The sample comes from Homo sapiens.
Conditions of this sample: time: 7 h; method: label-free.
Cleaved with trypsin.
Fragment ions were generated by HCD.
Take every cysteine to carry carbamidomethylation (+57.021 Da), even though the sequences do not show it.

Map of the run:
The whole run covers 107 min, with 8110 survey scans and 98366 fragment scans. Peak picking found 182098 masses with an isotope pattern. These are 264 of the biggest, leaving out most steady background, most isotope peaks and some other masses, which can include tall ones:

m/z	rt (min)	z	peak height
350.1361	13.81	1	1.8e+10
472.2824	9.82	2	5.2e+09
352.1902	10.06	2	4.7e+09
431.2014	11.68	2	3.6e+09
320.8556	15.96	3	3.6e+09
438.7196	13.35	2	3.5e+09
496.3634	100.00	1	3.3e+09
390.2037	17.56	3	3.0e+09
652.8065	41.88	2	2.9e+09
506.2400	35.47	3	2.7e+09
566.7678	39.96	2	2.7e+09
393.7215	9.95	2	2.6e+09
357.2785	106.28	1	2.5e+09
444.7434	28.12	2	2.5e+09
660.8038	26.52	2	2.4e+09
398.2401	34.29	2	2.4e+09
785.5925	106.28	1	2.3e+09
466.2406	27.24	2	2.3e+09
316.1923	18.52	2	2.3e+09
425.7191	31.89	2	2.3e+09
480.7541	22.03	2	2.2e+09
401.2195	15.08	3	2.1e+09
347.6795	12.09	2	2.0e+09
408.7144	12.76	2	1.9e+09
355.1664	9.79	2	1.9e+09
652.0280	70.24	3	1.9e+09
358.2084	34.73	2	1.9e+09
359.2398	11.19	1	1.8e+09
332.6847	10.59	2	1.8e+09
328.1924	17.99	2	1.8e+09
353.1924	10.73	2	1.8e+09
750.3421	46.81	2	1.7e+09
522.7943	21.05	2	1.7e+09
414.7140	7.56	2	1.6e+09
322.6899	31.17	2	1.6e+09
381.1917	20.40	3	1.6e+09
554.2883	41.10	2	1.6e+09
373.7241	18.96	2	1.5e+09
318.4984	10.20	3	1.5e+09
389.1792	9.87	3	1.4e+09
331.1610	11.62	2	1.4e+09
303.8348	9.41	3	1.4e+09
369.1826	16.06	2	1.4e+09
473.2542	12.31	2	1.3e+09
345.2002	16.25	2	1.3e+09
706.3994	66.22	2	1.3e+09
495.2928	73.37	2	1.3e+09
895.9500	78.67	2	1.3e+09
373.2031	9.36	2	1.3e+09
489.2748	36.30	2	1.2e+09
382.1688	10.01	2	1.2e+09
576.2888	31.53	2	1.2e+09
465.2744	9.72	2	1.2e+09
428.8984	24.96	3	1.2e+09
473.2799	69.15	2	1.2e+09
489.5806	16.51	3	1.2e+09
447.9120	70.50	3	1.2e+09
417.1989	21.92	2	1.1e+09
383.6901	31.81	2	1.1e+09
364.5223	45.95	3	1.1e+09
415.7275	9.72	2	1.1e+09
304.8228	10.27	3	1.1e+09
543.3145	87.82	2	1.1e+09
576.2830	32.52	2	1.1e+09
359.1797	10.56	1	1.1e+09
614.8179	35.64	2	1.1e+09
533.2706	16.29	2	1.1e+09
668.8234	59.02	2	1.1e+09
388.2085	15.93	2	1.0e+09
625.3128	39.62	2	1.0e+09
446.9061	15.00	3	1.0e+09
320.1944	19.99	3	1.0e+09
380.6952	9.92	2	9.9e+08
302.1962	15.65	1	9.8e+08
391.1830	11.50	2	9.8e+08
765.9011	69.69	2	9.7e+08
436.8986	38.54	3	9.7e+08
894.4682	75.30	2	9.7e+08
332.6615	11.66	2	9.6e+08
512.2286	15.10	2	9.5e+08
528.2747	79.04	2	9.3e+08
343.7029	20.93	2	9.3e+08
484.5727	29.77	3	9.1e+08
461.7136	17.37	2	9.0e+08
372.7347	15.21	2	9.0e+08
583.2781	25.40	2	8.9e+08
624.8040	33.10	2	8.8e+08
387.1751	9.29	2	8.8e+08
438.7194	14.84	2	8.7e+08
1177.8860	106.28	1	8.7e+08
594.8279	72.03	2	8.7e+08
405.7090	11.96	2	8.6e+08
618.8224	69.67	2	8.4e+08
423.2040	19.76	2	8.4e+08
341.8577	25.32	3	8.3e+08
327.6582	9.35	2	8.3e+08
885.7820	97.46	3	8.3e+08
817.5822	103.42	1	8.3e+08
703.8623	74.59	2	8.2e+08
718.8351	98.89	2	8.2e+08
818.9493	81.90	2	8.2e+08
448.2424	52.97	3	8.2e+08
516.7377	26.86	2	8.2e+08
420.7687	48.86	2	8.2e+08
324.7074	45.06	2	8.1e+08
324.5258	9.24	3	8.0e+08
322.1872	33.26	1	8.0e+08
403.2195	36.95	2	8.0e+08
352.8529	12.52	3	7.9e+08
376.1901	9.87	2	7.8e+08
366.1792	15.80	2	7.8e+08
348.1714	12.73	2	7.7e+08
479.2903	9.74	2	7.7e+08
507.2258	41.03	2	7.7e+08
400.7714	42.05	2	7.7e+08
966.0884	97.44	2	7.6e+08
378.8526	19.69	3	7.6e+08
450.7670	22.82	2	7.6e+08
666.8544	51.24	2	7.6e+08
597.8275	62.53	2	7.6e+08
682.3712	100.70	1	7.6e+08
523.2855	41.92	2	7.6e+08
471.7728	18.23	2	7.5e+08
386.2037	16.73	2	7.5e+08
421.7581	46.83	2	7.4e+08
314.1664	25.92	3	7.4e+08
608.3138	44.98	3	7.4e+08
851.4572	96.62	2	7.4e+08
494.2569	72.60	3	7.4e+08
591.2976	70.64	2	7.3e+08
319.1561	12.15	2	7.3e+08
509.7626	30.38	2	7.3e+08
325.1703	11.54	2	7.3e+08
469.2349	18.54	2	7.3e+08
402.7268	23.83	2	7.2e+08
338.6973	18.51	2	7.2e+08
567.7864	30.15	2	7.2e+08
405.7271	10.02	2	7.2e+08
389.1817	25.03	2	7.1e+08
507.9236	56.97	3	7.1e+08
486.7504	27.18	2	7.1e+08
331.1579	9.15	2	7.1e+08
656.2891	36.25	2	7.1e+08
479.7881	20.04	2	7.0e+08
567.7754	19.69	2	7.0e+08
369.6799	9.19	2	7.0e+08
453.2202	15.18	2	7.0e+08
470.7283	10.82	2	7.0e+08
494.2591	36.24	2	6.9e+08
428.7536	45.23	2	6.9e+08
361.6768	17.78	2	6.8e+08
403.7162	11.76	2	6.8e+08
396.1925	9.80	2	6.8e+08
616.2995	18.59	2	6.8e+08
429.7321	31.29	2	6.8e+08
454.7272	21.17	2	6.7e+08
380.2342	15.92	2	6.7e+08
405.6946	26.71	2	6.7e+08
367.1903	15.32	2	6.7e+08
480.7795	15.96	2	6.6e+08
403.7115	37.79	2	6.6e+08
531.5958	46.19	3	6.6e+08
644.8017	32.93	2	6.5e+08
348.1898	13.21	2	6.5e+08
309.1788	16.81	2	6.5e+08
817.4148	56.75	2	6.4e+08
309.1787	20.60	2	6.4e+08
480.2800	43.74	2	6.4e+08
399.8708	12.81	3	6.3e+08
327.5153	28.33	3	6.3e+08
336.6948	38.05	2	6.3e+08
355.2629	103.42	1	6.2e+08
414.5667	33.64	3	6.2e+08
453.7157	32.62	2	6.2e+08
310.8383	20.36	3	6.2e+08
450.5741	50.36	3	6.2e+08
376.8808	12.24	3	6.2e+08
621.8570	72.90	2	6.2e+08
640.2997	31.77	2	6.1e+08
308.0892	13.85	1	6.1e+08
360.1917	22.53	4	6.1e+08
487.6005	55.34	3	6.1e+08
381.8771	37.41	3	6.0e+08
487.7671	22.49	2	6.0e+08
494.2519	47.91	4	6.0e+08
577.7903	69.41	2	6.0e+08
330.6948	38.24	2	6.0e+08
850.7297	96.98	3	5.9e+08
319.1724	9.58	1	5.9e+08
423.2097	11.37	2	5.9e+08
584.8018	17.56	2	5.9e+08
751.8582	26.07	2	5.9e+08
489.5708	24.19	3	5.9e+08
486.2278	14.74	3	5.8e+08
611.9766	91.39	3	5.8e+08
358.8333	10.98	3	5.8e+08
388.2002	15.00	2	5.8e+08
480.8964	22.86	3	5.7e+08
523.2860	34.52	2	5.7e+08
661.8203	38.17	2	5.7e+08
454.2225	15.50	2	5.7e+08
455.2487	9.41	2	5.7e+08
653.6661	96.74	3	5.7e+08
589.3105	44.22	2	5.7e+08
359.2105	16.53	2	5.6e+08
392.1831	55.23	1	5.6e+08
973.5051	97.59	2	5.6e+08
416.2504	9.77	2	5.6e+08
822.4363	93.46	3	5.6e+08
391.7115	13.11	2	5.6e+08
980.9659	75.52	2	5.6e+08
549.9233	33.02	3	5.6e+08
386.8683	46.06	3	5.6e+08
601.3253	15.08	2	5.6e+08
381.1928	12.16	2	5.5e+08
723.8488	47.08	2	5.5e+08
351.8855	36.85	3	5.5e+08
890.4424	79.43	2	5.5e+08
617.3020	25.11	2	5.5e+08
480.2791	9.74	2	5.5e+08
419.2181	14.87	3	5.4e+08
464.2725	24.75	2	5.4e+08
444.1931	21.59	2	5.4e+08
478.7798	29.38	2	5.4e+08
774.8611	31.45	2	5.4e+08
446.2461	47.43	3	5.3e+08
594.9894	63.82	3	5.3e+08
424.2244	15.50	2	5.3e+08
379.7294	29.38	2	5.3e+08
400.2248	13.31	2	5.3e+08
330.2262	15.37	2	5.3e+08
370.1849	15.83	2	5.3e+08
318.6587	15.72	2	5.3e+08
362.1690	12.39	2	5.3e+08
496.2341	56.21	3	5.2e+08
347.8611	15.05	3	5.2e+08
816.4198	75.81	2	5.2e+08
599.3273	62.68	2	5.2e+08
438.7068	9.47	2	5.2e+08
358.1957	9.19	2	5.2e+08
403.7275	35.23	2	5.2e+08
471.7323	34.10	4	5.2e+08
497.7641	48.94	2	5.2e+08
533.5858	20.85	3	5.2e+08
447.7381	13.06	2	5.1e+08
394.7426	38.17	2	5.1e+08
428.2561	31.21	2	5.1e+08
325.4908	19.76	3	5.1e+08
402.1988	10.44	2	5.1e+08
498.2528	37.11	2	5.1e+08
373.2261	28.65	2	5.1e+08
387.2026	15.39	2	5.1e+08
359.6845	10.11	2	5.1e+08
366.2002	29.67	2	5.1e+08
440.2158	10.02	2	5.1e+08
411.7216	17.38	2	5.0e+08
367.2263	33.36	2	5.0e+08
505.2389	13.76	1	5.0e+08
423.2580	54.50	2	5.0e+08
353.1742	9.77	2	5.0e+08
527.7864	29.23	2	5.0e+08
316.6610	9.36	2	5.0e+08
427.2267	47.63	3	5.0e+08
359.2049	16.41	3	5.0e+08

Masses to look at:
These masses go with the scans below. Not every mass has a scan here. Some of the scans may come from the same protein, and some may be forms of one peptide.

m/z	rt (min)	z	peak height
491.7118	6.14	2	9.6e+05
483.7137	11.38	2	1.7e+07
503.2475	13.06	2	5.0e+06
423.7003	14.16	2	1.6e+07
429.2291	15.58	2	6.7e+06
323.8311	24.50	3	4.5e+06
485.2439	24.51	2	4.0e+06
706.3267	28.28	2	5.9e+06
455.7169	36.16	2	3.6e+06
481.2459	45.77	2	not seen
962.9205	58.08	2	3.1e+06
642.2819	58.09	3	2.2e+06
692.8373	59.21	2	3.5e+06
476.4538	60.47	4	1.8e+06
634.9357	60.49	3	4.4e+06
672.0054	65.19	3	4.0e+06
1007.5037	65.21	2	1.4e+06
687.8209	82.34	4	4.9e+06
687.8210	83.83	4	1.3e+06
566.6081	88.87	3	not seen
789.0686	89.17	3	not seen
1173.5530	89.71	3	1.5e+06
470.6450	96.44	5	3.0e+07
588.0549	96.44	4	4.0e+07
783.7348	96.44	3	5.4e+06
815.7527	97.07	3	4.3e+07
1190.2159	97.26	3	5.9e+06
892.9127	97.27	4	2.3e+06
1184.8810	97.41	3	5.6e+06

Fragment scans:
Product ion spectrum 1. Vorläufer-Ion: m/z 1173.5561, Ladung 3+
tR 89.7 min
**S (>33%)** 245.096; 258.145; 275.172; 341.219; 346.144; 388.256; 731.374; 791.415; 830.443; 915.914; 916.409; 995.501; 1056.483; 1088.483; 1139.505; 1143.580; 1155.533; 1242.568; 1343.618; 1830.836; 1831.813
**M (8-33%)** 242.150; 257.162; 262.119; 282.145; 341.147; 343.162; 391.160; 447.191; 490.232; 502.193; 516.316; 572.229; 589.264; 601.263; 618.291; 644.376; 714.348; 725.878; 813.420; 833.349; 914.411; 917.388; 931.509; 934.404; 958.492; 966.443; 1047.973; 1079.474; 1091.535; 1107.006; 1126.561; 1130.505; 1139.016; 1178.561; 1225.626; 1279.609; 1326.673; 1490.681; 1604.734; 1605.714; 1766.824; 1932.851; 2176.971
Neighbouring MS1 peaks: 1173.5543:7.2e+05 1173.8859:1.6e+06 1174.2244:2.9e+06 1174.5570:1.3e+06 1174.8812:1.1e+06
Suggested sequence: VLQFNEVGANAVTPM(ox)TPENFTSCGFM(ox)QQIQK [confident, 99%]
Matched peaks:
- 275.172: y2
- 388.256: y3
- 516.316: y4
- 644.376: y5
- 791.415: y6
- 995.501: y8
- 1155.533: y9
- 1242.568: y10
- 1343.618: y11
- 1490.681: y12
- 1604.734: y13
- 1830.836: y15
- 915.914: y15^2+
- 966.443: y16^2+
- 1088.483: y18^2+
- 1139.016: y19^2+
- 341.219: b3
- 731.374: b6
- 830.443: b7
- 958.492: b9
- 1143.580: b11
- 257.162: y2-18
- 258.145: y2-17
- 931.509: y8-64
- 1091.535: y9-64
- 1178.561: y10-64
- 1279.609: y11-64
- 1766.824: y15-64
- 1056.483: y18-64^2+
- 1079.474: y18-18^2+
- 1107.006: y19-64^2+
- 1130.505: y19-17^2+
- 714.348: b6-17
- 813.420: b7-17
- 1126.561: b11-17
- 1225.626: b12-17
- 1326.673: b13-17
- 242.150: int. LQ
- 245.096: int. PM(ox)
- 262.119: int. FN
- 341.147: int. PEN
- 343.162: int. NEV
- 346.144: int. TPM(ox)
- 391.160: int. FNE
- 447.191: int. TPM(ox)T
- 490.232: int. FNEV
- 589.264: int. PENFT
- 916.409: y15^2+ M+1

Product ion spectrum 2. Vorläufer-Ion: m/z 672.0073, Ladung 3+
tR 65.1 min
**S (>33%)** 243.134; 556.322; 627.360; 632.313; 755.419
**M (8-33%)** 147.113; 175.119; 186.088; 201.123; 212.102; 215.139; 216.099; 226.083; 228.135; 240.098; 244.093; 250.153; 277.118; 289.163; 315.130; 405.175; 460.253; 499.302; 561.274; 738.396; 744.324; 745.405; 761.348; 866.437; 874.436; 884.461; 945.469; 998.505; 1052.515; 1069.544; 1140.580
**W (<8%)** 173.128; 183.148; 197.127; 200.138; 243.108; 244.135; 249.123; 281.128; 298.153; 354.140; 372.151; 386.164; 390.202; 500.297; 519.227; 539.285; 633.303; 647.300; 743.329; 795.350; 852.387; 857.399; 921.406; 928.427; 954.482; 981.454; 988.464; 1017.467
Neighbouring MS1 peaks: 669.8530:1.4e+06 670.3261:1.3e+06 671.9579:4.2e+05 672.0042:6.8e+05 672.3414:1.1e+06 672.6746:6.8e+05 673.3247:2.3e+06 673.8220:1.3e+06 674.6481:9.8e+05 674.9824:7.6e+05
Suggested sequence: IEFEQNLAANEQAGPINR [confident, 99%]
Matched peaks:
- 175.119: y1
- 289.163: y2
- 499.302: y4
- 250.153: y4^2+
- 556.322: y5
- 627.360: y6
- 755.419: y7
- 884.461: y8
- 998.505: y9
- 1069.544: y10
- 1140.580: y11
- 243.134: b2
- 390.202: b3
- 647.300: b5
- 761.348: b6
- 874.436: b7
- 945.469: b8
- 738.396: y7-17
- 1052.515: y10-17
- 744.324: b6-17
- 857.399: b7-17
- 215.139: a2
- 186.088: int. AN
- 200.138: int. NL-28
- 216.099: int. NE-28
- 226.083: int. NE-18
- 228.135: int. NL
- 243.108: int. QN
- 244.093: int. NE
- 249.123: int. EF-28
- 277.118: int. EF
- 315.130: int. ANE
- 354.140: int. EQN-18
- 372.151: int. EQN
- 405.175: int. FEQ

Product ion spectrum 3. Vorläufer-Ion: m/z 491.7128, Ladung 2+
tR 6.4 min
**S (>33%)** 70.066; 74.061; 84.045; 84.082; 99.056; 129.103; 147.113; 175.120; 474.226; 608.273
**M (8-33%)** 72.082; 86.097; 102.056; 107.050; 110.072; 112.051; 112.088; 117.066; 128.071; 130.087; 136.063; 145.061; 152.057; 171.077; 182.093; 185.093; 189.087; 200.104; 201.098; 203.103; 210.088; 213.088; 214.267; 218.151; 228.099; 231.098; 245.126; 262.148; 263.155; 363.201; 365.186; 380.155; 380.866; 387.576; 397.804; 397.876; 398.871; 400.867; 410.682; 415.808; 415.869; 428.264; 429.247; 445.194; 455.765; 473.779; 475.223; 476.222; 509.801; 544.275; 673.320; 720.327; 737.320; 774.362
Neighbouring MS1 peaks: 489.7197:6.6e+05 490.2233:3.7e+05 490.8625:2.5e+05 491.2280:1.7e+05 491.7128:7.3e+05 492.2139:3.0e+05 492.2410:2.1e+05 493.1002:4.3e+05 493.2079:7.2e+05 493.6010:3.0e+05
Suggested sequence: GSTEDQM(ox)AK [confident, 99%]
Matched peaks:
- 147.113: y1
- 218.151: y2
- 365.186: y3
- 608.273: y5
- 737.320: y6
- 145.061: b2
- 129.103: y1-18
- 130.087: y1-17
- 429.247: y4-64
- 476.222: y4-17
- 544.275: y5-64
- 673.320: y6-64
- 774.362: y7-64
- 410.682: y7-18^2+
- 228.099: b3-18
- 117.066: a2
- 74.061: imm(T)
- 84.045: imm(E-18)
- 84.082: imm(K-17)
- 102.056: imm(E)

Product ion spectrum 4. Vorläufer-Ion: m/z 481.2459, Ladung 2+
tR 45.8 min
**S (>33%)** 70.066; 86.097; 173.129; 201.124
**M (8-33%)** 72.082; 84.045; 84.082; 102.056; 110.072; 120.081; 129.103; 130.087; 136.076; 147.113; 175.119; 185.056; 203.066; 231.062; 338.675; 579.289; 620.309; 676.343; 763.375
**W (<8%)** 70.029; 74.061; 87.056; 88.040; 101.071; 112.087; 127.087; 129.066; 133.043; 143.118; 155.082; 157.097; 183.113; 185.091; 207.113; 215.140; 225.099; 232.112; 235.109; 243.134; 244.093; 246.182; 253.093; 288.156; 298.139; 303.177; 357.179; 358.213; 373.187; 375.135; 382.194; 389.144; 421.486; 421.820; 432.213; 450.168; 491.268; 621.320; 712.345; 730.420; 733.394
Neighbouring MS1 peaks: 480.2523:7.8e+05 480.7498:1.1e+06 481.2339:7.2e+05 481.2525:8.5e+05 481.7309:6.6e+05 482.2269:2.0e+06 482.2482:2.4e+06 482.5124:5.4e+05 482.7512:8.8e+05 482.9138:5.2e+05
Suggested sequence: unassigned

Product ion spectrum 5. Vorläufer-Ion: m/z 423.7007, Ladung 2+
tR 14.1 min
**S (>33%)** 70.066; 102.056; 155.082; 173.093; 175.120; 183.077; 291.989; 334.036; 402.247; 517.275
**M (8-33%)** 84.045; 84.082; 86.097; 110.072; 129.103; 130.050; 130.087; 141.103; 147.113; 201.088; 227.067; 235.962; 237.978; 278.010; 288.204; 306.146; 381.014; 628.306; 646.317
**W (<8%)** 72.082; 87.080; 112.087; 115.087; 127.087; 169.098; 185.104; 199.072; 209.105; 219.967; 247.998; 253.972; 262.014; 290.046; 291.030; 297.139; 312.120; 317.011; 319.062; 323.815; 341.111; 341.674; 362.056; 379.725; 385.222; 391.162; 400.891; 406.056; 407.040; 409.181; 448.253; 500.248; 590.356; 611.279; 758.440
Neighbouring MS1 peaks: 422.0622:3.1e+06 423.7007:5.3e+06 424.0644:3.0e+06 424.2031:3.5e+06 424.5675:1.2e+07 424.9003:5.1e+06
Suggested sequence: EAEDNIR [confident, 99%]
Matched peaks:
- 175.120: y1
- 288.204: y2
- 402.247: y3
- 517.275: y4
- 646.317: y5
- 201.088: b2
- 385.222: y3-17
- 500.248: y4-17
- 628.306: y5-18
- 183.077: b2-18
- 312.120: b3-18
- 102.056: a1
- 173.093: a2
- 84.045: imm(E-18)
- 86.097: imm(L/I)
- 112.087: imm(R-17)

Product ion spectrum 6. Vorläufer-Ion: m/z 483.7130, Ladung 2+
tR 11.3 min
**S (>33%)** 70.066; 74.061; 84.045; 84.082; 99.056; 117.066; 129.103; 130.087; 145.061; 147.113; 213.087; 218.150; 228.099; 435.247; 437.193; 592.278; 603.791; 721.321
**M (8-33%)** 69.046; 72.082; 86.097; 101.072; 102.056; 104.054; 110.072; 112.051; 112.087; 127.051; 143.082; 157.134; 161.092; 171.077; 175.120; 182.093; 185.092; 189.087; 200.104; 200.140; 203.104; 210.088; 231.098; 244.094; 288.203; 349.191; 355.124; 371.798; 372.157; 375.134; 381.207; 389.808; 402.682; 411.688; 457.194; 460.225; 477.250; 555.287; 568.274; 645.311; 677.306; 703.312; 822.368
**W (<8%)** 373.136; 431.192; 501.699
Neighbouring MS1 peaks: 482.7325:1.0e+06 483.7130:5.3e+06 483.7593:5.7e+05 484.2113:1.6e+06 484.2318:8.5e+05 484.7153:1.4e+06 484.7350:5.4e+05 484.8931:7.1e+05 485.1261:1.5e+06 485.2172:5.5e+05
Compared with scan 3, the neutral mass is about 16.00 Da lighter. The peaks in common include scan 3's b2, y1 and y2. Shifted by that mass: scan 3's y3 to 349.191, y5 to 592.278, y6 to 721.321.
Suggested sequence: GSTEDQMAK [confident, 99%]
Matched peaks:
- 147.113: y1
- 218.150: y2
- 349.191: y3
- 477.250: y4
- 592.278: y5
- 721.321: y6
- 822.368: y7
- 411.688: y7^2+
- 145.061: b2
- 129.103: y1-18
- 130.087: y1-17
- 200.140: y2-18
- 460.225: y4-17
- 703.312: y6-18
- 402.682: y7-18^2+
- 127.051: b2-18
- 228.099: b3-18
- 117.066: a2
- 355.124: int. EDQ-18
- 373.136: int. EDQ
- 375.134: int. DQM
- 74.061: imm(T)
- 84.045: imm(E-18)
- 84.082: imm(K-17)
- 101.072: imm(Q)
- 102.056: imm(E)
- 104.054: imm(M)

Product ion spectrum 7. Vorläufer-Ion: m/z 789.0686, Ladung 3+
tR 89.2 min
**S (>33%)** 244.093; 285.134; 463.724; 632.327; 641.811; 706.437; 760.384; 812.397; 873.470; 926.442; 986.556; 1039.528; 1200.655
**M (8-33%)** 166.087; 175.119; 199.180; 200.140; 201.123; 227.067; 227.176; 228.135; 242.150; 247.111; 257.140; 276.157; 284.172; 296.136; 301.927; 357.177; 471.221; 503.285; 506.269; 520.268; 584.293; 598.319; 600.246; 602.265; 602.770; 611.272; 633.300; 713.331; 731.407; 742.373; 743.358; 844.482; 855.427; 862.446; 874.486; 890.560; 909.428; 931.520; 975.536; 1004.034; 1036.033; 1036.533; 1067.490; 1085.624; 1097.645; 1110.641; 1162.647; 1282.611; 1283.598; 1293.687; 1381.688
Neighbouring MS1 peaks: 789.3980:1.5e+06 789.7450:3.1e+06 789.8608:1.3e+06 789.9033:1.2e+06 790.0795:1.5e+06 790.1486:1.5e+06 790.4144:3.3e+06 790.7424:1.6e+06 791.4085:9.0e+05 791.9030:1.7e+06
Suggested sequence: TGHGGPQFVADHPFLFLIM(ox)HK [tentative, 60%]
Matched peaks:
- 284.172: y2
- 296.136: b3
- 1067.490: b11
- 602.770: b12^2+
- 1097.645: y9-64
- 1283.598: b13-18

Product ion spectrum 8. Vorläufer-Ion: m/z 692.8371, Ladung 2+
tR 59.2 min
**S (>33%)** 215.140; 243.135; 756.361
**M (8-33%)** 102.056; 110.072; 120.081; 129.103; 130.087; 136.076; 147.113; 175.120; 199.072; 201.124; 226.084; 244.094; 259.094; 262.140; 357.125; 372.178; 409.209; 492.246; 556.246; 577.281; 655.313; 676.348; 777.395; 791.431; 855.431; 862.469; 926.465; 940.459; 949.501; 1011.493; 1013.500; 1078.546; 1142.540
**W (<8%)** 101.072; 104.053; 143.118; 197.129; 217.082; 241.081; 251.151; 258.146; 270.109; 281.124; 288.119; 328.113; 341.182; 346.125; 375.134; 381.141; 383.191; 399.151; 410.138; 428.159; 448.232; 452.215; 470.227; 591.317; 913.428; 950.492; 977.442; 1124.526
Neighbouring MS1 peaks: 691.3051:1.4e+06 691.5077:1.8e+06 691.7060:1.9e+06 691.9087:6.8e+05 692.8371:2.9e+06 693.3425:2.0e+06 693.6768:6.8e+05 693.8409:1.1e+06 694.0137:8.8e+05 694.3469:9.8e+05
Suggested sequence: LEESAVTVM(ox)FDK [confident, 99%]
Matched peaks:
- 147.113: y1
- 262.140: y2
- 409.209: y3
- 556.246: y4
- 655.313: y5
- 756.361: y6
- 855.431: y7
- 926.465: y8
- 1013.500: y9
- 1142.540: y10
- 243.135: b2
- 372.178: b3
- 129.103: y1-18
- 130.087: y1-17
- 492.246: y4-64
- 591.317: y5-64
- 791.431: y7-64
- 862.469: y8-64
- 949.501: y9-64
- 1078.546: y10-64
- 1124.526: y10-18
- 215.140: a2
- 199.072: int. ES-18
- 201.124: int. VT
- 217.082: int. ES
- 241.081: int. EE-18
- 258.146: int. SAV
- 259.094: int. EE
- 270.109: int. ESA-18
- 288.119: int. ESA
- 328.113: int. EES-18
- 346.125: int. EES
- 410.138: int. M(ox)FD
- 102.056: imm(E)
- 104.053: imm(M)
- 120.081: imm(F)

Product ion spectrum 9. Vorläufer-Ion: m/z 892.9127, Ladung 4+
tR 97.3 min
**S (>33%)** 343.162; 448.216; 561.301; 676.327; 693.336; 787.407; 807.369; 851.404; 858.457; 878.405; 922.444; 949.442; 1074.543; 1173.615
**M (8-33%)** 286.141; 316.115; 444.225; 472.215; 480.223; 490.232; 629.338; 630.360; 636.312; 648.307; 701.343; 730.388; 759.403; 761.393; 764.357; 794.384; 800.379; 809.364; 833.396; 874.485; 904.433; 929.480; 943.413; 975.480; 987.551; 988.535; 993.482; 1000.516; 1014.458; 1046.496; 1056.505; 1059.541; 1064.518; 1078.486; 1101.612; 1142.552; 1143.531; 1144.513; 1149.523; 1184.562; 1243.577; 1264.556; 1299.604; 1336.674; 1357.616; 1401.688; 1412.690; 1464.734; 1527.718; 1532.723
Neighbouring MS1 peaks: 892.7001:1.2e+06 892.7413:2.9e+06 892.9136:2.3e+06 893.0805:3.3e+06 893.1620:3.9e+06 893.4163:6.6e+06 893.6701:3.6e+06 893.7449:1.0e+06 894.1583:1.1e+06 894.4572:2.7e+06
Suggested sequence: NDLFLSEVFHQAMVDVNEEGTEAAAGTGGVM(ox)TGR [fairly confident, 90%]
Matched peaks:
- 480.223: y4
- 636.312: y6
- 693.336: y7
- 794.384: y8
- 851.404: y9
- 922.444: y10
- 993.482: y11
- 1064.518: y12
- 343.162: b3
- 490.232: b4
- 1401.688: b12
- 701.343: b12^2+
- 1532.723: b13
- 629.338: y7-64
- 730.388: y8-64
- 787.407: y9-64
- 833.396: y9-18
- 904.433: y10-18
- 929.480: y11-64
- 975.480: y11-18
- 1000.516: y12-64
- 1046.496: y12-18
- 472.215: b4-18
- 316.115: int. EEG

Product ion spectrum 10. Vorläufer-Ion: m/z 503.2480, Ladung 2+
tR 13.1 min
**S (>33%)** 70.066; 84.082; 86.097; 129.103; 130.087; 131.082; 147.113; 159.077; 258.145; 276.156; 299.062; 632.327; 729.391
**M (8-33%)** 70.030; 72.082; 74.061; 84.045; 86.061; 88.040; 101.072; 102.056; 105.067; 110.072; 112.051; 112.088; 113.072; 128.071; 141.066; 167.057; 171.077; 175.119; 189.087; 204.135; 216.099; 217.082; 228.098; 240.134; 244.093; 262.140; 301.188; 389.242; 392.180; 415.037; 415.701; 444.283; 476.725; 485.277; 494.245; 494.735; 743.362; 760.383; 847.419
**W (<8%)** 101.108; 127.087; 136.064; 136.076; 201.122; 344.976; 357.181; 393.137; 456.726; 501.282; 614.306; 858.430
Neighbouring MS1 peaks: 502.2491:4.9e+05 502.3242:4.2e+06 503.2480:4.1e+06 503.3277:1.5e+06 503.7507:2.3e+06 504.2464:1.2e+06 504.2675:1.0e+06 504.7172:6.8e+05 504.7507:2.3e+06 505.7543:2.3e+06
Suggested sequence: GTSQENIEK [confident, 99%]
Matched peaks:
- 147.113: y1
- 276.156: y2
- 389.242: y3
- 632.327: y5
- 760.383: y6
- 847.419: y7
- 159.077: b2
- 129.103: y1-18
- 130.087: y1-17
- 258.145: y2-18
- 485.277: y4-18
- 743.362: y6-17
- 415.701: y7-17^2+
- 141.066: b2-18
- 228.098: b3-18
- 131.082: a2
- 494.245: parent-18^2+
- 494.735: parent-17^2+
- 171.077: int. TS-18
- 189.087: int. TS
- 216.099: int. SQ
- 244.093: int. EN
- 74.061: imm(T)
- 84.045: imm(E-18)
- 84.082: imm(K-17)
- 86.097: imm(L/I)
- 101.072: imm(Q)
- 101.108: imm(K)
- 102.056: imm(E)

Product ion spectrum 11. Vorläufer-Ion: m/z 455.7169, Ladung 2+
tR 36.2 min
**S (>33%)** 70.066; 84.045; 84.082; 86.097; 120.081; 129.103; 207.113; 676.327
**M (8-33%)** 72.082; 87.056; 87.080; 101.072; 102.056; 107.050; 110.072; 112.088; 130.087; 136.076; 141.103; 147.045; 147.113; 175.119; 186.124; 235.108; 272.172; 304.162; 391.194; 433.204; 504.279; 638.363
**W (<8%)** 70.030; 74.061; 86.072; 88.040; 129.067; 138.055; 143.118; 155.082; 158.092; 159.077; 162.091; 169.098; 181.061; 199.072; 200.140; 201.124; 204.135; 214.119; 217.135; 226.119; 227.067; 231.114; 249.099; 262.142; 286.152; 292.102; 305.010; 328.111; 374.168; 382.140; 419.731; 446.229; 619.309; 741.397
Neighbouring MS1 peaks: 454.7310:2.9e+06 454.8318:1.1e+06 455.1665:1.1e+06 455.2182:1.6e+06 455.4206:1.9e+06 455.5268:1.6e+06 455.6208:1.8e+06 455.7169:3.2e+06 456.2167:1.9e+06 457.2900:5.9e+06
Suggested sequence: SFGDISER [confident, 99%]
Matched peaks:
- 175.119: y1
- 304.162: y2
- 391.194: y3
- 504.279: y4
- 619.309: y5
- 676.327: y6
- 235.108: b2
- 158.092: y1-17
- 286.152: y2-18
- 374.168: y3-17
- 207.113: a2
- 84.045: imm(E-18)
- 86.097: imm(L/I)
- 88.040: imm(D)
- 102.056: imm(E)
- 112.088: imm(R-17)
- 120.081: imm(F)

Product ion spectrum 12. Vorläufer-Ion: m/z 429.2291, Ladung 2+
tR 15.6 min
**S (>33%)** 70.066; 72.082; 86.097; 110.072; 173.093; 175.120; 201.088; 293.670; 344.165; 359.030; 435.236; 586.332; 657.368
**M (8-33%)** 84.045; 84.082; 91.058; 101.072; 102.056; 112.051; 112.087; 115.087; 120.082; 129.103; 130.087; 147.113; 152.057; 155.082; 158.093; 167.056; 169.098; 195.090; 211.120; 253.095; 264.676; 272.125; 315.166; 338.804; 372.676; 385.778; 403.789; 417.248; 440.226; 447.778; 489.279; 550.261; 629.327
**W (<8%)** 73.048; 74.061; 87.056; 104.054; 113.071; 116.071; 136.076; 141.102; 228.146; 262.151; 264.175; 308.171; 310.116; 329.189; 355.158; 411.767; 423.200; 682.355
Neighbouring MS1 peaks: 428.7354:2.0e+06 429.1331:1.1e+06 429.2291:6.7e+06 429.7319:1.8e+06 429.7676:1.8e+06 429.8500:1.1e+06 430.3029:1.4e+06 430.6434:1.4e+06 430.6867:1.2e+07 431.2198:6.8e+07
Suggested sequence: AEAPSQVR [fairly confident, 90%]
Matched peaks:
- 175.120: y1
- 489.279: y4
- 586.332: y5
- 293.670: y5^2+
- 657.368: y6
- 329.189: y6^2+
- 201.088: b2
- 272.125: b3
- 158.093: y1-17
- 173.093: a2
- 315.166: int. SQV
- 70.066: imm(P)
- 72.082: imm(V)
- 84.045: imm(E-18)
- 101.072: imm(Q)
- 102.056: imm(E)
- 112.087: imm(R-17)

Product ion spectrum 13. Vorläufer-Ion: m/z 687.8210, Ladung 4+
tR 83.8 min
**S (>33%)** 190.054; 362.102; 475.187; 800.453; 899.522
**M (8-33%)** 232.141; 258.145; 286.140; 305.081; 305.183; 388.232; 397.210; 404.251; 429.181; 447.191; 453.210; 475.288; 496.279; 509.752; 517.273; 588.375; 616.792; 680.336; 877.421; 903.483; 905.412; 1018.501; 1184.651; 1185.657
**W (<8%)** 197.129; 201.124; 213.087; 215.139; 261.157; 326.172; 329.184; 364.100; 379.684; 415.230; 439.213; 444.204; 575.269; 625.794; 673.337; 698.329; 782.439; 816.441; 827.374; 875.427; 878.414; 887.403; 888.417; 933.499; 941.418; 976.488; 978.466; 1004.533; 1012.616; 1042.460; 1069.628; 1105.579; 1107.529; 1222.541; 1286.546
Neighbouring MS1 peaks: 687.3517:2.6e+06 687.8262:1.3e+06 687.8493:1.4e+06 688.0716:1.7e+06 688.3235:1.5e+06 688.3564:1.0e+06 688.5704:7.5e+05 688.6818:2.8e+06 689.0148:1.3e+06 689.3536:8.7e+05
Suggested sequence: HAHLTDTEIMTLVDETNM(ox)YEGVGR [confident, 99%]
Matched peaks:
- 232.141: y2
- 388.232: y4
- 517.273: y5
- 680.336: y6
- 827.374: y7
- 941.418: y8
- 1042.460: y9
- 1286.546: y11
- 905.412: b8
- 453.210: b8^2+
- 1018.501: b9
- 509.752: b9^2+
- 575.269: b10^2+
- 625.794: b11^2+
- 978.466: y9-64
- 1222.541: y11-64
- 379.684: b7-18^2+
- 887.403: b8-18
- 444.204: b8-18^2+
- 616.792: b11-18^2+
- 673.337: b12-18^2+
- 877.421: a8
- 286.140: int. EGV

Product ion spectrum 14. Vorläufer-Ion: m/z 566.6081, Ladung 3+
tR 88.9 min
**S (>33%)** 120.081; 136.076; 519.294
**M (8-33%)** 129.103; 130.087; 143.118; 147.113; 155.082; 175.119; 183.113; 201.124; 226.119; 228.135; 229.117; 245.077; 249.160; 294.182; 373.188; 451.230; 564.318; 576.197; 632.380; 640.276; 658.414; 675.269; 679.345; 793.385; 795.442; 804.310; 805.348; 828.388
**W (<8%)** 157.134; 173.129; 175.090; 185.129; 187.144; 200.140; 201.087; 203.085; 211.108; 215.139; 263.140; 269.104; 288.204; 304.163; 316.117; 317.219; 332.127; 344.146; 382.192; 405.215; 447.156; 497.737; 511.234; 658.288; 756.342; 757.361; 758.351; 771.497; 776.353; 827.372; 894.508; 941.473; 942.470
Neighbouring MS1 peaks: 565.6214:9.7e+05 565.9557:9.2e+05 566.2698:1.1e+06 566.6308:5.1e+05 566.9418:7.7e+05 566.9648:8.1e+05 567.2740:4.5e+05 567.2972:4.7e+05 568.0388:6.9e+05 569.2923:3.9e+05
Suggested sequence: MAEDEVEVYIPQFK [confident, 99%]
Matched peaks:
- 147.113: y1
- 294.182: y2
- 519.294: y4
- 632.380: y5
- 795.442: y6
- 894.508: y7
- 203.085: b2
- 332.127: b3
- 447.156: b4
- 576.197: b5
- 675.269: b6
- 804.310: b7
- 129.103: y1-18
- 130.087: y1-17
- 405.215: y3-17
- 175.090: a2
- 201.087: int. AE
- 201.124: int. EV-28
- 211.108: int. EV-18
- 226.119: int. PQ
- 229.117: int. EV
- 245.077: int. ED
- 263.140: int. VY
- 316.117: int. AED
- 344.146: int. DEV
- 373.188: int. PQF
- 120.081: imm(F)
- 136.076: imm(Y)

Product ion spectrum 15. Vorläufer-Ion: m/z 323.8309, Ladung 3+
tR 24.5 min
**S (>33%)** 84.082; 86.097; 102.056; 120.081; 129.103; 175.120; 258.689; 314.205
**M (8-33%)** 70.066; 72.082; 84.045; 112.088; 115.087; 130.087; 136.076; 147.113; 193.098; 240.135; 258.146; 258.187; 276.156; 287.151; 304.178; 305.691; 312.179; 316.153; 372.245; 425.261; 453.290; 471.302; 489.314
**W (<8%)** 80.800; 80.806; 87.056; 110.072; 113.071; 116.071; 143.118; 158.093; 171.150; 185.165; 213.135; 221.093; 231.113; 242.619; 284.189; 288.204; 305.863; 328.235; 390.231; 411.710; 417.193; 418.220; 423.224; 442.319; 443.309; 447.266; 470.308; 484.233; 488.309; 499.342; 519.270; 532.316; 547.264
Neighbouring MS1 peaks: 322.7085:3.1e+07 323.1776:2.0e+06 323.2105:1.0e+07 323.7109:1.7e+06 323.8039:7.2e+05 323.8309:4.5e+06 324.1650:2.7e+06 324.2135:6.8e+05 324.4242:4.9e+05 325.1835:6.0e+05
Suggested sequence: FRNEFEK [confident, 99%]
Matched peaks:
- 147.113: y1
- 276.156: y2
- 423.224: y3
- 411.710: y6^2+
- 304.178: b2
- 418.220: b3
- 547.264: b4
- 129.103: y1-18
- 130.087: y1-17
- 258.146: y2-18
- 287.151: b2-17
- 519.270: a4
- 84.045: imm(E-18)
- 84.082: imm(K-17)
- 87.056: imm(N)
- 102.056: imm(E)
- 112.088: imm(R-17)
- 120.081: imm(F)

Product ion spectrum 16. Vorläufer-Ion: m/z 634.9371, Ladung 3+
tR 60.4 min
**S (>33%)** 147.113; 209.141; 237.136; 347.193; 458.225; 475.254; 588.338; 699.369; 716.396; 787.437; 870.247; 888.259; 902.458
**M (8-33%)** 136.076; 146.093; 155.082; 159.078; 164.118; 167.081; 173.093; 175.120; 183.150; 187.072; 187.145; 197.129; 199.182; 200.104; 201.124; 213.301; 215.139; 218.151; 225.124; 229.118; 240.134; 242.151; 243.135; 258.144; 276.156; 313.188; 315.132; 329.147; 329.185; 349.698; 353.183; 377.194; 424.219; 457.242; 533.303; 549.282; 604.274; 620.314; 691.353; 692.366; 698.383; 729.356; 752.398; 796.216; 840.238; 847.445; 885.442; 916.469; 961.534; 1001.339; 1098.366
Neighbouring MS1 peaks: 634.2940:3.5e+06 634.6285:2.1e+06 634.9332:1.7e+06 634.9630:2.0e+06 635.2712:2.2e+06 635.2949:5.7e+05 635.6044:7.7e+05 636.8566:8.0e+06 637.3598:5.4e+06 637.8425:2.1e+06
Suggested sequence: QYTSPEEIDAQLQAEK + an iron(III) ion in place of three protons (+52.911 Da) (site open) [fairly confident, 90%]
Matched peaks:
- 147.113: y1
- 276.156: y2
- 347.193: y3
- 475.254: y4
- 588.338: y5
- 716.396: y6
- 787.437: y7
- 902.458: y8
- 888.259: b7
- 1001.339: b8
- 258.144: y2-18
- 329.185: y3-18
- 457.242: y4-18
- 458.225: y4-17
- 698.383: y6-18
- 699.369: y6-17
- 349.698: y6-18^2+
- 885.442: y8-17
- 870.247: b7-18
- 1098.366: b9-18
- 159.078: int. DA-28
- 187.072: int. DA
- 200.104: int. AQ
- 201.124: int. ID-28
- 215.139: int. EI-28
- 225.124: int. EI-18
- 229.118: int. ID
- 242.151: int. QL
- 243.135: int. EI
- 313.188: int. AQL
- 315.132: int. DAQ
- 329.147: int. QAE
- 136.076: imm(Y)

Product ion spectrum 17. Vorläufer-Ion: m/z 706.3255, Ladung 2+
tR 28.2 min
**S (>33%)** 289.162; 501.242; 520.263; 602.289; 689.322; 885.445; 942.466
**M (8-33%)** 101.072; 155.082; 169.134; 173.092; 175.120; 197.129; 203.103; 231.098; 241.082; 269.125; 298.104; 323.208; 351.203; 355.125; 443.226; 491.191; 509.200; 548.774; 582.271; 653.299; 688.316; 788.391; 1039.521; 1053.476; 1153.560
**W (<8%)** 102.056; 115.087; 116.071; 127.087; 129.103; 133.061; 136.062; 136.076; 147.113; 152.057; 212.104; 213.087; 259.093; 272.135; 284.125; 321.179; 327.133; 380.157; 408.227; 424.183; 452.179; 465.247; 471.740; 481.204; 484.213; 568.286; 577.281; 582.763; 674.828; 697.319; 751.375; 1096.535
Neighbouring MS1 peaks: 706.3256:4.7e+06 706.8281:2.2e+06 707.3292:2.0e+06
Suggested sequence: EEGGPGPVSTPDNR [confident, 99%]
Matched peaks:
- 175.120: y1
- 289.162: y2
- 501.242: y4
- 602.289: y5
- 689.322: y6
- 788.391: y7
- 885.445: y8
- 443.226: y8^2+
- 942.466: y9
- 471.740: y9^2+
- 1039.521: y10
- 520.263: y10^2+
- 1096.535: y11
- 548.774: y11^2+
- 1153.560: y12
- 577.281: y12^2+
- 259.093: b2
- 272.135: y2-17
- 484.213: y4-17
- 241.082: b2-18
- 298.104: b3-18
- 355.125: b4-18
- 452.179: b5-18
- 509.200: b6-18
- 102.056: a1
- 231.098: a2
- 697.319: parent-18^2+
- 127.087: int. GP-28
- 155.082: int. GP
- 169.134: int. PV-28
- 197.129: int. PV
- 212.104: int. GGP
- 213.087: int. PD
- 269.125: int. GGPG
- 327.133: int. PDN
- 351.203: int. PGPV

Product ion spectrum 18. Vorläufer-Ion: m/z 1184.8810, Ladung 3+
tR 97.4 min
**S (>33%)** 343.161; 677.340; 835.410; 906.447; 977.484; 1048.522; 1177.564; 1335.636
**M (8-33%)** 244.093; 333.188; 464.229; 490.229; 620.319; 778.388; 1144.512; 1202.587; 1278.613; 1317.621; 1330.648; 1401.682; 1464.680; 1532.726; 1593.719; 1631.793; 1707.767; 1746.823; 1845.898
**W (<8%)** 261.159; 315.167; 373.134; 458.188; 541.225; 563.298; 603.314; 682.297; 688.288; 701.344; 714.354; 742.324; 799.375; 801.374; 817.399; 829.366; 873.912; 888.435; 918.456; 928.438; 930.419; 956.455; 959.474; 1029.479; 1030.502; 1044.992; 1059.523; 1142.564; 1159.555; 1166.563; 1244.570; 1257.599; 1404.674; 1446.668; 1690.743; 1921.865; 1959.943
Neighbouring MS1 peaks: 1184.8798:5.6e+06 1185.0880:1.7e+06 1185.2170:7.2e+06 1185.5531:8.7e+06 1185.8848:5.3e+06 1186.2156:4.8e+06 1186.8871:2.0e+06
Compared with scan 9, the neutral mass is about 16.00 Da lighter. Recurring here: that scan's b3, b4, b12, b12^2+ and b13. Moved by the same mass: that scan's y4 to 464.229, y6 to 620.319, y7 to 677.340, y8 to 778.388, y9 to 835.410.
Suggested sequence: NDLFLSEVFHQAMVDVNEEGTEAAAGTGGVMTGR [confident, 99%]
Matched peaks:
- 333.188: y3
- 464.229: y4
- 563.298: y5
- 620.319: y6
- 677.340: y7
- 778.388: y8
- 835.410: y9
- 906.447: y10
- 977.484: y11
- 1048.522: y12
- 1177.564: y13
- 1278.613: y14
- 1335.636: y15
- 1464.680: y16
- 1593.719: y17
- 1707.767: y18
- 1921.865: y20
- 1244.570: y25^2+
- 343.161: b3
- 490.229: b4
- 603.314: b5
- 918.456: b8
- 1202.587: b10
- 1330.648: b11
- 1401.682: b12
- 701.344: b12^2+
- 1532.726: b13
- 1631.793: b14
- 1746.823: b15
- 873.912: b15^2+
- 1845.898: b16
- 1959.943: b17
- 1044.992: b18^2+
- 817.399: y9-18
- 888.435: y10-18
- 959.474: y11-18
- 1030.502: y12-18
- 1159.555: y13-18
- 1317.621: y15-18
- 1446.668: y16-18
- 1690.743: y18-17
- 801.374: b7-18
- 315.167: a3
- 244.093: int. NE
- 261.159: int. LF
- 373.134: int. NEE
- 458.188: int. DVNE

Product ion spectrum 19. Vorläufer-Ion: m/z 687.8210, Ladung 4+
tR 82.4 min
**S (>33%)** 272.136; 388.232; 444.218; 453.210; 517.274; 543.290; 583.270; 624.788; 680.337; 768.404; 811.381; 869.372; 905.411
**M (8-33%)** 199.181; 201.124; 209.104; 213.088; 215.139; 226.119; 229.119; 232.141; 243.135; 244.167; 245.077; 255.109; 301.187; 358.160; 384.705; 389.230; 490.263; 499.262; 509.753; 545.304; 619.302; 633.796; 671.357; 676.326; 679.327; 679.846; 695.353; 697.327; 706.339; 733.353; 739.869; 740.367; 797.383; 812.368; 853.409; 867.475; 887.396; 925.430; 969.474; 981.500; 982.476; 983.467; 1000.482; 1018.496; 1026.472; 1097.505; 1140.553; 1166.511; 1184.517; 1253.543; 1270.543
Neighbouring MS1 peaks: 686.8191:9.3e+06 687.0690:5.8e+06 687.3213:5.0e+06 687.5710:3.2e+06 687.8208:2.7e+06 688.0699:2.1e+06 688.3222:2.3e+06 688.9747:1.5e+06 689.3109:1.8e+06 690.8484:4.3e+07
The same precursor as scan 13. A modification may sit on another residue here, which would move the fragments between the two sites. Shared peaks include scan 13's b8, b8^2+, b9, b9^2+, y2, y4, y5 and y6.
Suggested sequence: HAHLTDTEIM(ox)TLVDETNMYEGVGR [confident, 99%]
Matched peaks:
- 232.141: y2
- 388.232: y4
- 517.274: y5
- 680.337: y6
- 811.381: y7
- 925.430: y8
- 1026.472: y9
- 1270.543: y11
- 209.104: b2
- 905.411: b8
- 453.210: b8^2+
- 1018.496: b9
- 509.753: b9^2+
- 583.270: b10^2+
- 633.796: b11^2+
- 739.869: b13^2+
- 797.383: b14^2+
- 499.262: y5-18
- 887.396: b8-18
- 1000.482: b9-18
- 624.788: b11-18^2+
- 215.139: int. LT
- 243.135: int. EI
- 245.077: int. DE
- 740.367: b13^2+ M+1

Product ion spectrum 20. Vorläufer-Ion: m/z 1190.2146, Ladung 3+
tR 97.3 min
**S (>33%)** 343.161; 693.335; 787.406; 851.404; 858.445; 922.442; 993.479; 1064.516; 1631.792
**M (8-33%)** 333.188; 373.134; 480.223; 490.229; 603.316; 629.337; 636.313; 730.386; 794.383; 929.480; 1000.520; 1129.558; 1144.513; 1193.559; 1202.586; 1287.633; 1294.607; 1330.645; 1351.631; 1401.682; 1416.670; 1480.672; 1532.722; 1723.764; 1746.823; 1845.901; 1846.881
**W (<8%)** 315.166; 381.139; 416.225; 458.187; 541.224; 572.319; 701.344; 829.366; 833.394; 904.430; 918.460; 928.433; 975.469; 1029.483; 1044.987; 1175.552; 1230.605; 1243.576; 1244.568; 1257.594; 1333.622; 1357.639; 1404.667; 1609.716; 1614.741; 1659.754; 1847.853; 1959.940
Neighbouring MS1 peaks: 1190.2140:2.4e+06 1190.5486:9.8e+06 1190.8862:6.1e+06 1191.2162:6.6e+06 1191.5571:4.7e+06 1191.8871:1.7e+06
The same neutral mass as scan 9, at another charge and at about the same time. Recurring here: that scan's y4, y6, y7, y8, y9, y10, y11 and y12.
Suggested sequence: NDLFLSEVFHQAMVDVNEEGTEAAAGTGGVM(ox)TGR [confident, 99%]
Matched peaks:
- 333.188: y3
- 480.223: y4
- 636.313: y6
- 693.335: y7
- 794.383: y8
- 851.404: y9
- 922.442: y10
- 993.479: y11
- 1064.516: y12
- 1193.559: y13
- 1294.607: y14
- 1351.631: y15
- 1480.672: y16
- 1609.716: y17
- 1723.764: y18
- 343.161: b3
- 490.229: b4
- 603.316: b5
- 918.460: b8
- 1202.586: b10
- 1330.645: b11
- 1401.682: b12
- 701.344: b12^2+
- 1532.722: b13
- 1631.792: b14
- 1746.823: b15
- 1845.901: b16
- 1959.940: b17
- 1044.987: b18^2+
- 416.225: y4-64
- 572.319: y6-64
- 629.337: y7-64
- 730.386: y8-64
- 787.406: y9-64
- 833.394: y9-18
- 858.445: y10-64
- 904.430: y10-18
- 929.480: y11-64
- 975.469: y11-18
- 1000.520: y12-64
- 1129.558: y13-64
- 1175.552: y13-18
- 1230.605: y14-64
- 1287.633: y15-64
- 1333.622: y15-18
- 1416.670: y16-64
- 1659.754: y18-64
- 315.166: a3
- 373.134: int. NEE
- 458.187: int. DVNE

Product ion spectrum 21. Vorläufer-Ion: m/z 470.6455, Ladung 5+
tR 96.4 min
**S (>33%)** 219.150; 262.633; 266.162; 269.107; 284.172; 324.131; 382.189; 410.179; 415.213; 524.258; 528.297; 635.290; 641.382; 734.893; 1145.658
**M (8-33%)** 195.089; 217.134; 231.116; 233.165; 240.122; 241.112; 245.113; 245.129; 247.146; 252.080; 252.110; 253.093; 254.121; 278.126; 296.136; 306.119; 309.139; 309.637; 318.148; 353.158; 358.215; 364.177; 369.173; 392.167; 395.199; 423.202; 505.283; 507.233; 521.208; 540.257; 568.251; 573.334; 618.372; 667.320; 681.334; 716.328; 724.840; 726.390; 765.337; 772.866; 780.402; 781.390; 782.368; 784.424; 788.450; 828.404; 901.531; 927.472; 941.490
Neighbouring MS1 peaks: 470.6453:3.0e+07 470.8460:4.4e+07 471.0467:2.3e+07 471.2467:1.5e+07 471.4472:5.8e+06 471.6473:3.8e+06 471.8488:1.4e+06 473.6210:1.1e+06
Suggested sequence: TGHGGPQFVADHPFLFLIMHK [confident, 99%]
Matched peaks:
- 284.172: y2
- 415.213: y3
- 528.297: y4
- 641.382: y5
- 788.450: y6
- 901.531: y7
- 1145.658: y9
- 573.334: y9^2+
- 734.893: y12^2+
- 784.424: y13^2+
- 296.136: b3
- 353.158: b4
- 410.179: b5
- 507.233: b6
- 254.121: b6^2+
- 635.290: b7
- 318.148: b7^2+
- 724.840: b14^2+
- 781.390: b15^2+
- 266.162: y2-18
- 278.126: b3-18
- 392.167: b5-18
- 245.113: b6-18^2+
- 309.637: b7-17^2+
- 765.337: b8-17
- 716.328: b14-17^2+
- 772.866: b15-17^2+
- 195.089: int. GH
- 217.134: int. PF-28
- 219.150: int. FV-28
- 241.112: int. MH-28
- 245.129: int. PF
- 247.146: int. FV
- 252.110: int. GHG
- 253.093: int. DH
- 269.107: int. MH
- 324.131: int. ADH
- 358.215: int. PFL
- 382.189: int. HPF
- 423.202: int. VADH
- 505.283: int. PFLF

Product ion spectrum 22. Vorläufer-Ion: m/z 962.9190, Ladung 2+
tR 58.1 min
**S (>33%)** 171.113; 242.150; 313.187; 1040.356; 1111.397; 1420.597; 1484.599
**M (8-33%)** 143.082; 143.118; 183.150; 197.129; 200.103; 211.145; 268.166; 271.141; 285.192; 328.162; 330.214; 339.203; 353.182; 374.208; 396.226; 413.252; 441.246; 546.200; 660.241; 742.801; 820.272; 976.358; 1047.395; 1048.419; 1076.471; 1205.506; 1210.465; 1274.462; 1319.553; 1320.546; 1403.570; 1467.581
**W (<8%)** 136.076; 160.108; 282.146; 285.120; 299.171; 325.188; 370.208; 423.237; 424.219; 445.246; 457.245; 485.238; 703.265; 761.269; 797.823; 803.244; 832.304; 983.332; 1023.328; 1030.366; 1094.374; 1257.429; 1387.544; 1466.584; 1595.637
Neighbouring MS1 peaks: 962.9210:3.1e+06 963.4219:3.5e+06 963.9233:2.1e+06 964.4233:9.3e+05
Suggested sequence: GIAAQPLYAGYCNHENM(ox) [confident, 99%]
Matched peaks:
- 546.200: y4
- 660.241: y5
- 820.272: y6
- 983.332: y7
- 1040.356: y8
- 1111.397: y9
- 1274.462: y10
- 1387.544: y11
- 1484.599: y12
- 742.801: y12^2+
- 171.113: b2
- 242.150: b3
- 313.187: b4
- 441.246: b5
- 803.244: y6-17
- 976.358: y8-64
- 1023.328: y8-17
- 1047.395: y9-64
- 1094.374: y9-17
- 1210.465: y10-64
- 1257.429: y10-17
- 1420.597: y12-64
- 1466.584: y12-18
- 1467.581: y12-17
- 1595.637: y13-17
- 797.823: y13-18^2+
- 423.237: b5-18
- 424.219: b5-17
- 143.118: a2
- 285.192: a4
- 413.252: a5
- 143.082: int. AA
- 183.150: int. PL-28
- 200.103: int. AQ
- 211.145: int. PL
- 271.141: int. AAQ
- 339.203: int. QPL
- 374.208: int. PLY
- 445.246: int. PLYA
- 136.076: imm(Y)

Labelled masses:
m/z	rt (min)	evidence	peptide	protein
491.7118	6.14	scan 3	GSTEDQM(ox)AK	SERPINB2
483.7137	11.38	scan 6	GSTEDQMAK	SERPINB2
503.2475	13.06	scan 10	GTSQENIEK	PHYH
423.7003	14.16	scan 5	EAEDNIR	PFDN1
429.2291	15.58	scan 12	AEAPSQVR	CHPF2
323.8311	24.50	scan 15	FRNEFEK	PHYH
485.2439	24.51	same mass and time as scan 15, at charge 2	FRNEFEK	PHYH
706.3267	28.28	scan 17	EEGGPGPVSTPDNR	RNF40
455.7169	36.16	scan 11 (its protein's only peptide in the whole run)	SFGDISER	GALNT6 (rests on one peptide)
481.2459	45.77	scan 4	unknown	-
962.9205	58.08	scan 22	GIAAQPLYAGYCNHENM(ox)	HEXB
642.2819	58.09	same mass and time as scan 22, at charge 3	GIAAQPLYAGYCNHENM(ox)	HEXB
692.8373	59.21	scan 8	LEESAVTVM(ox)FDK	MAT2B
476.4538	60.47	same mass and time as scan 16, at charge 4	QYTSPEEIDAQLQAEK, carrying an iron(III) ion in place of three protons (+52.911 Da) at an undetermined site	PDAP1
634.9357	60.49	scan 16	QYTSPEEIDAQLQAEK plus an iron(III) ion in place of three protons (+52.911 Da), site not determined	PDAP1
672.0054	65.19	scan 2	IEFEQNLAANEQAGPINR	RNF40
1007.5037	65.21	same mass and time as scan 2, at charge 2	IEFEQNLAANEQAGPINR	RNF40
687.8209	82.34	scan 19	HAHLTDTEIM(ox)TLVDETNMYEGVGR	PFDN1
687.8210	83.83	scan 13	HAHLTDTEIMTLVDETNM(ox)YEGVGR	PFDN1
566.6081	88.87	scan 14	MAEDEVEVYIPQFK	SERPINB2
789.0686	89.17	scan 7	TGHGGPQFVADHPFLFLIM(ox)HK (uncertain)	SERPINB2, if the peptide is right
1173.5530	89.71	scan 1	VLQFNEVGANAVTPM(ox)TPENFTSCGFM(ox)QQIQK	SERPINB2
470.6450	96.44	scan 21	TGHGGPQFVADHPFLFLIMHK	SERPINB2
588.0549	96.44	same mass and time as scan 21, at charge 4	TGHGGPQFVADHPFLFLIMHK	SERPINB2
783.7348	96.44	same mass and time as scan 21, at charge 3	TGHGGPQFVADHPFLFLIMHK	SERPINB2
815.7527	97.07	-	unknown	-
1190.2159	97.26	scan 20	NDLFLSEVFHQAMVDVNEEGTEAAAGTGGVM(ox)TGR	SERPINB2
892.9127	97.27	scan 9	NDLFLSEVFHQAMVDVNEEGTEAAAGTGGVM(ox)TGR	SERPINB2
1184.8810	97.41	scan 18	NDLFLSEVFHQAMVDVNEEGTEAAAGTGGVMTGR	SERPINB2

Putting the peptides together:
- Scans 1, 3, 6, 9, 14, 18, 20 and 21: 5 peptides of Plasminogen activator inhibitor 2 (SERPINB2, P05120). These scans cover residues 48-87, 300-313 and 347-401 of its 415 residues. Scan 7 may belong here too.
- Scans 2 and 17: 2 peptides of E3 ubiquitin-protein ligase BRE1B (RNF40, O75150). These scans cover residues 464-481 and 548-561 of its 1001 residues.
- Scans 5, 13 and 19: 2 peptides of Prefoldin subunit 1 (PFDN1, O60925). These scans cover residues 43-66 and 107-113 of its 122 residues.
- Scans 10 and 15: 2 peptides of Phytanoyl-CoA dioxygenase, peroxisomal (PHYH, O14832). These scans cover residues 81-87 and 294-302 of its 338 residues.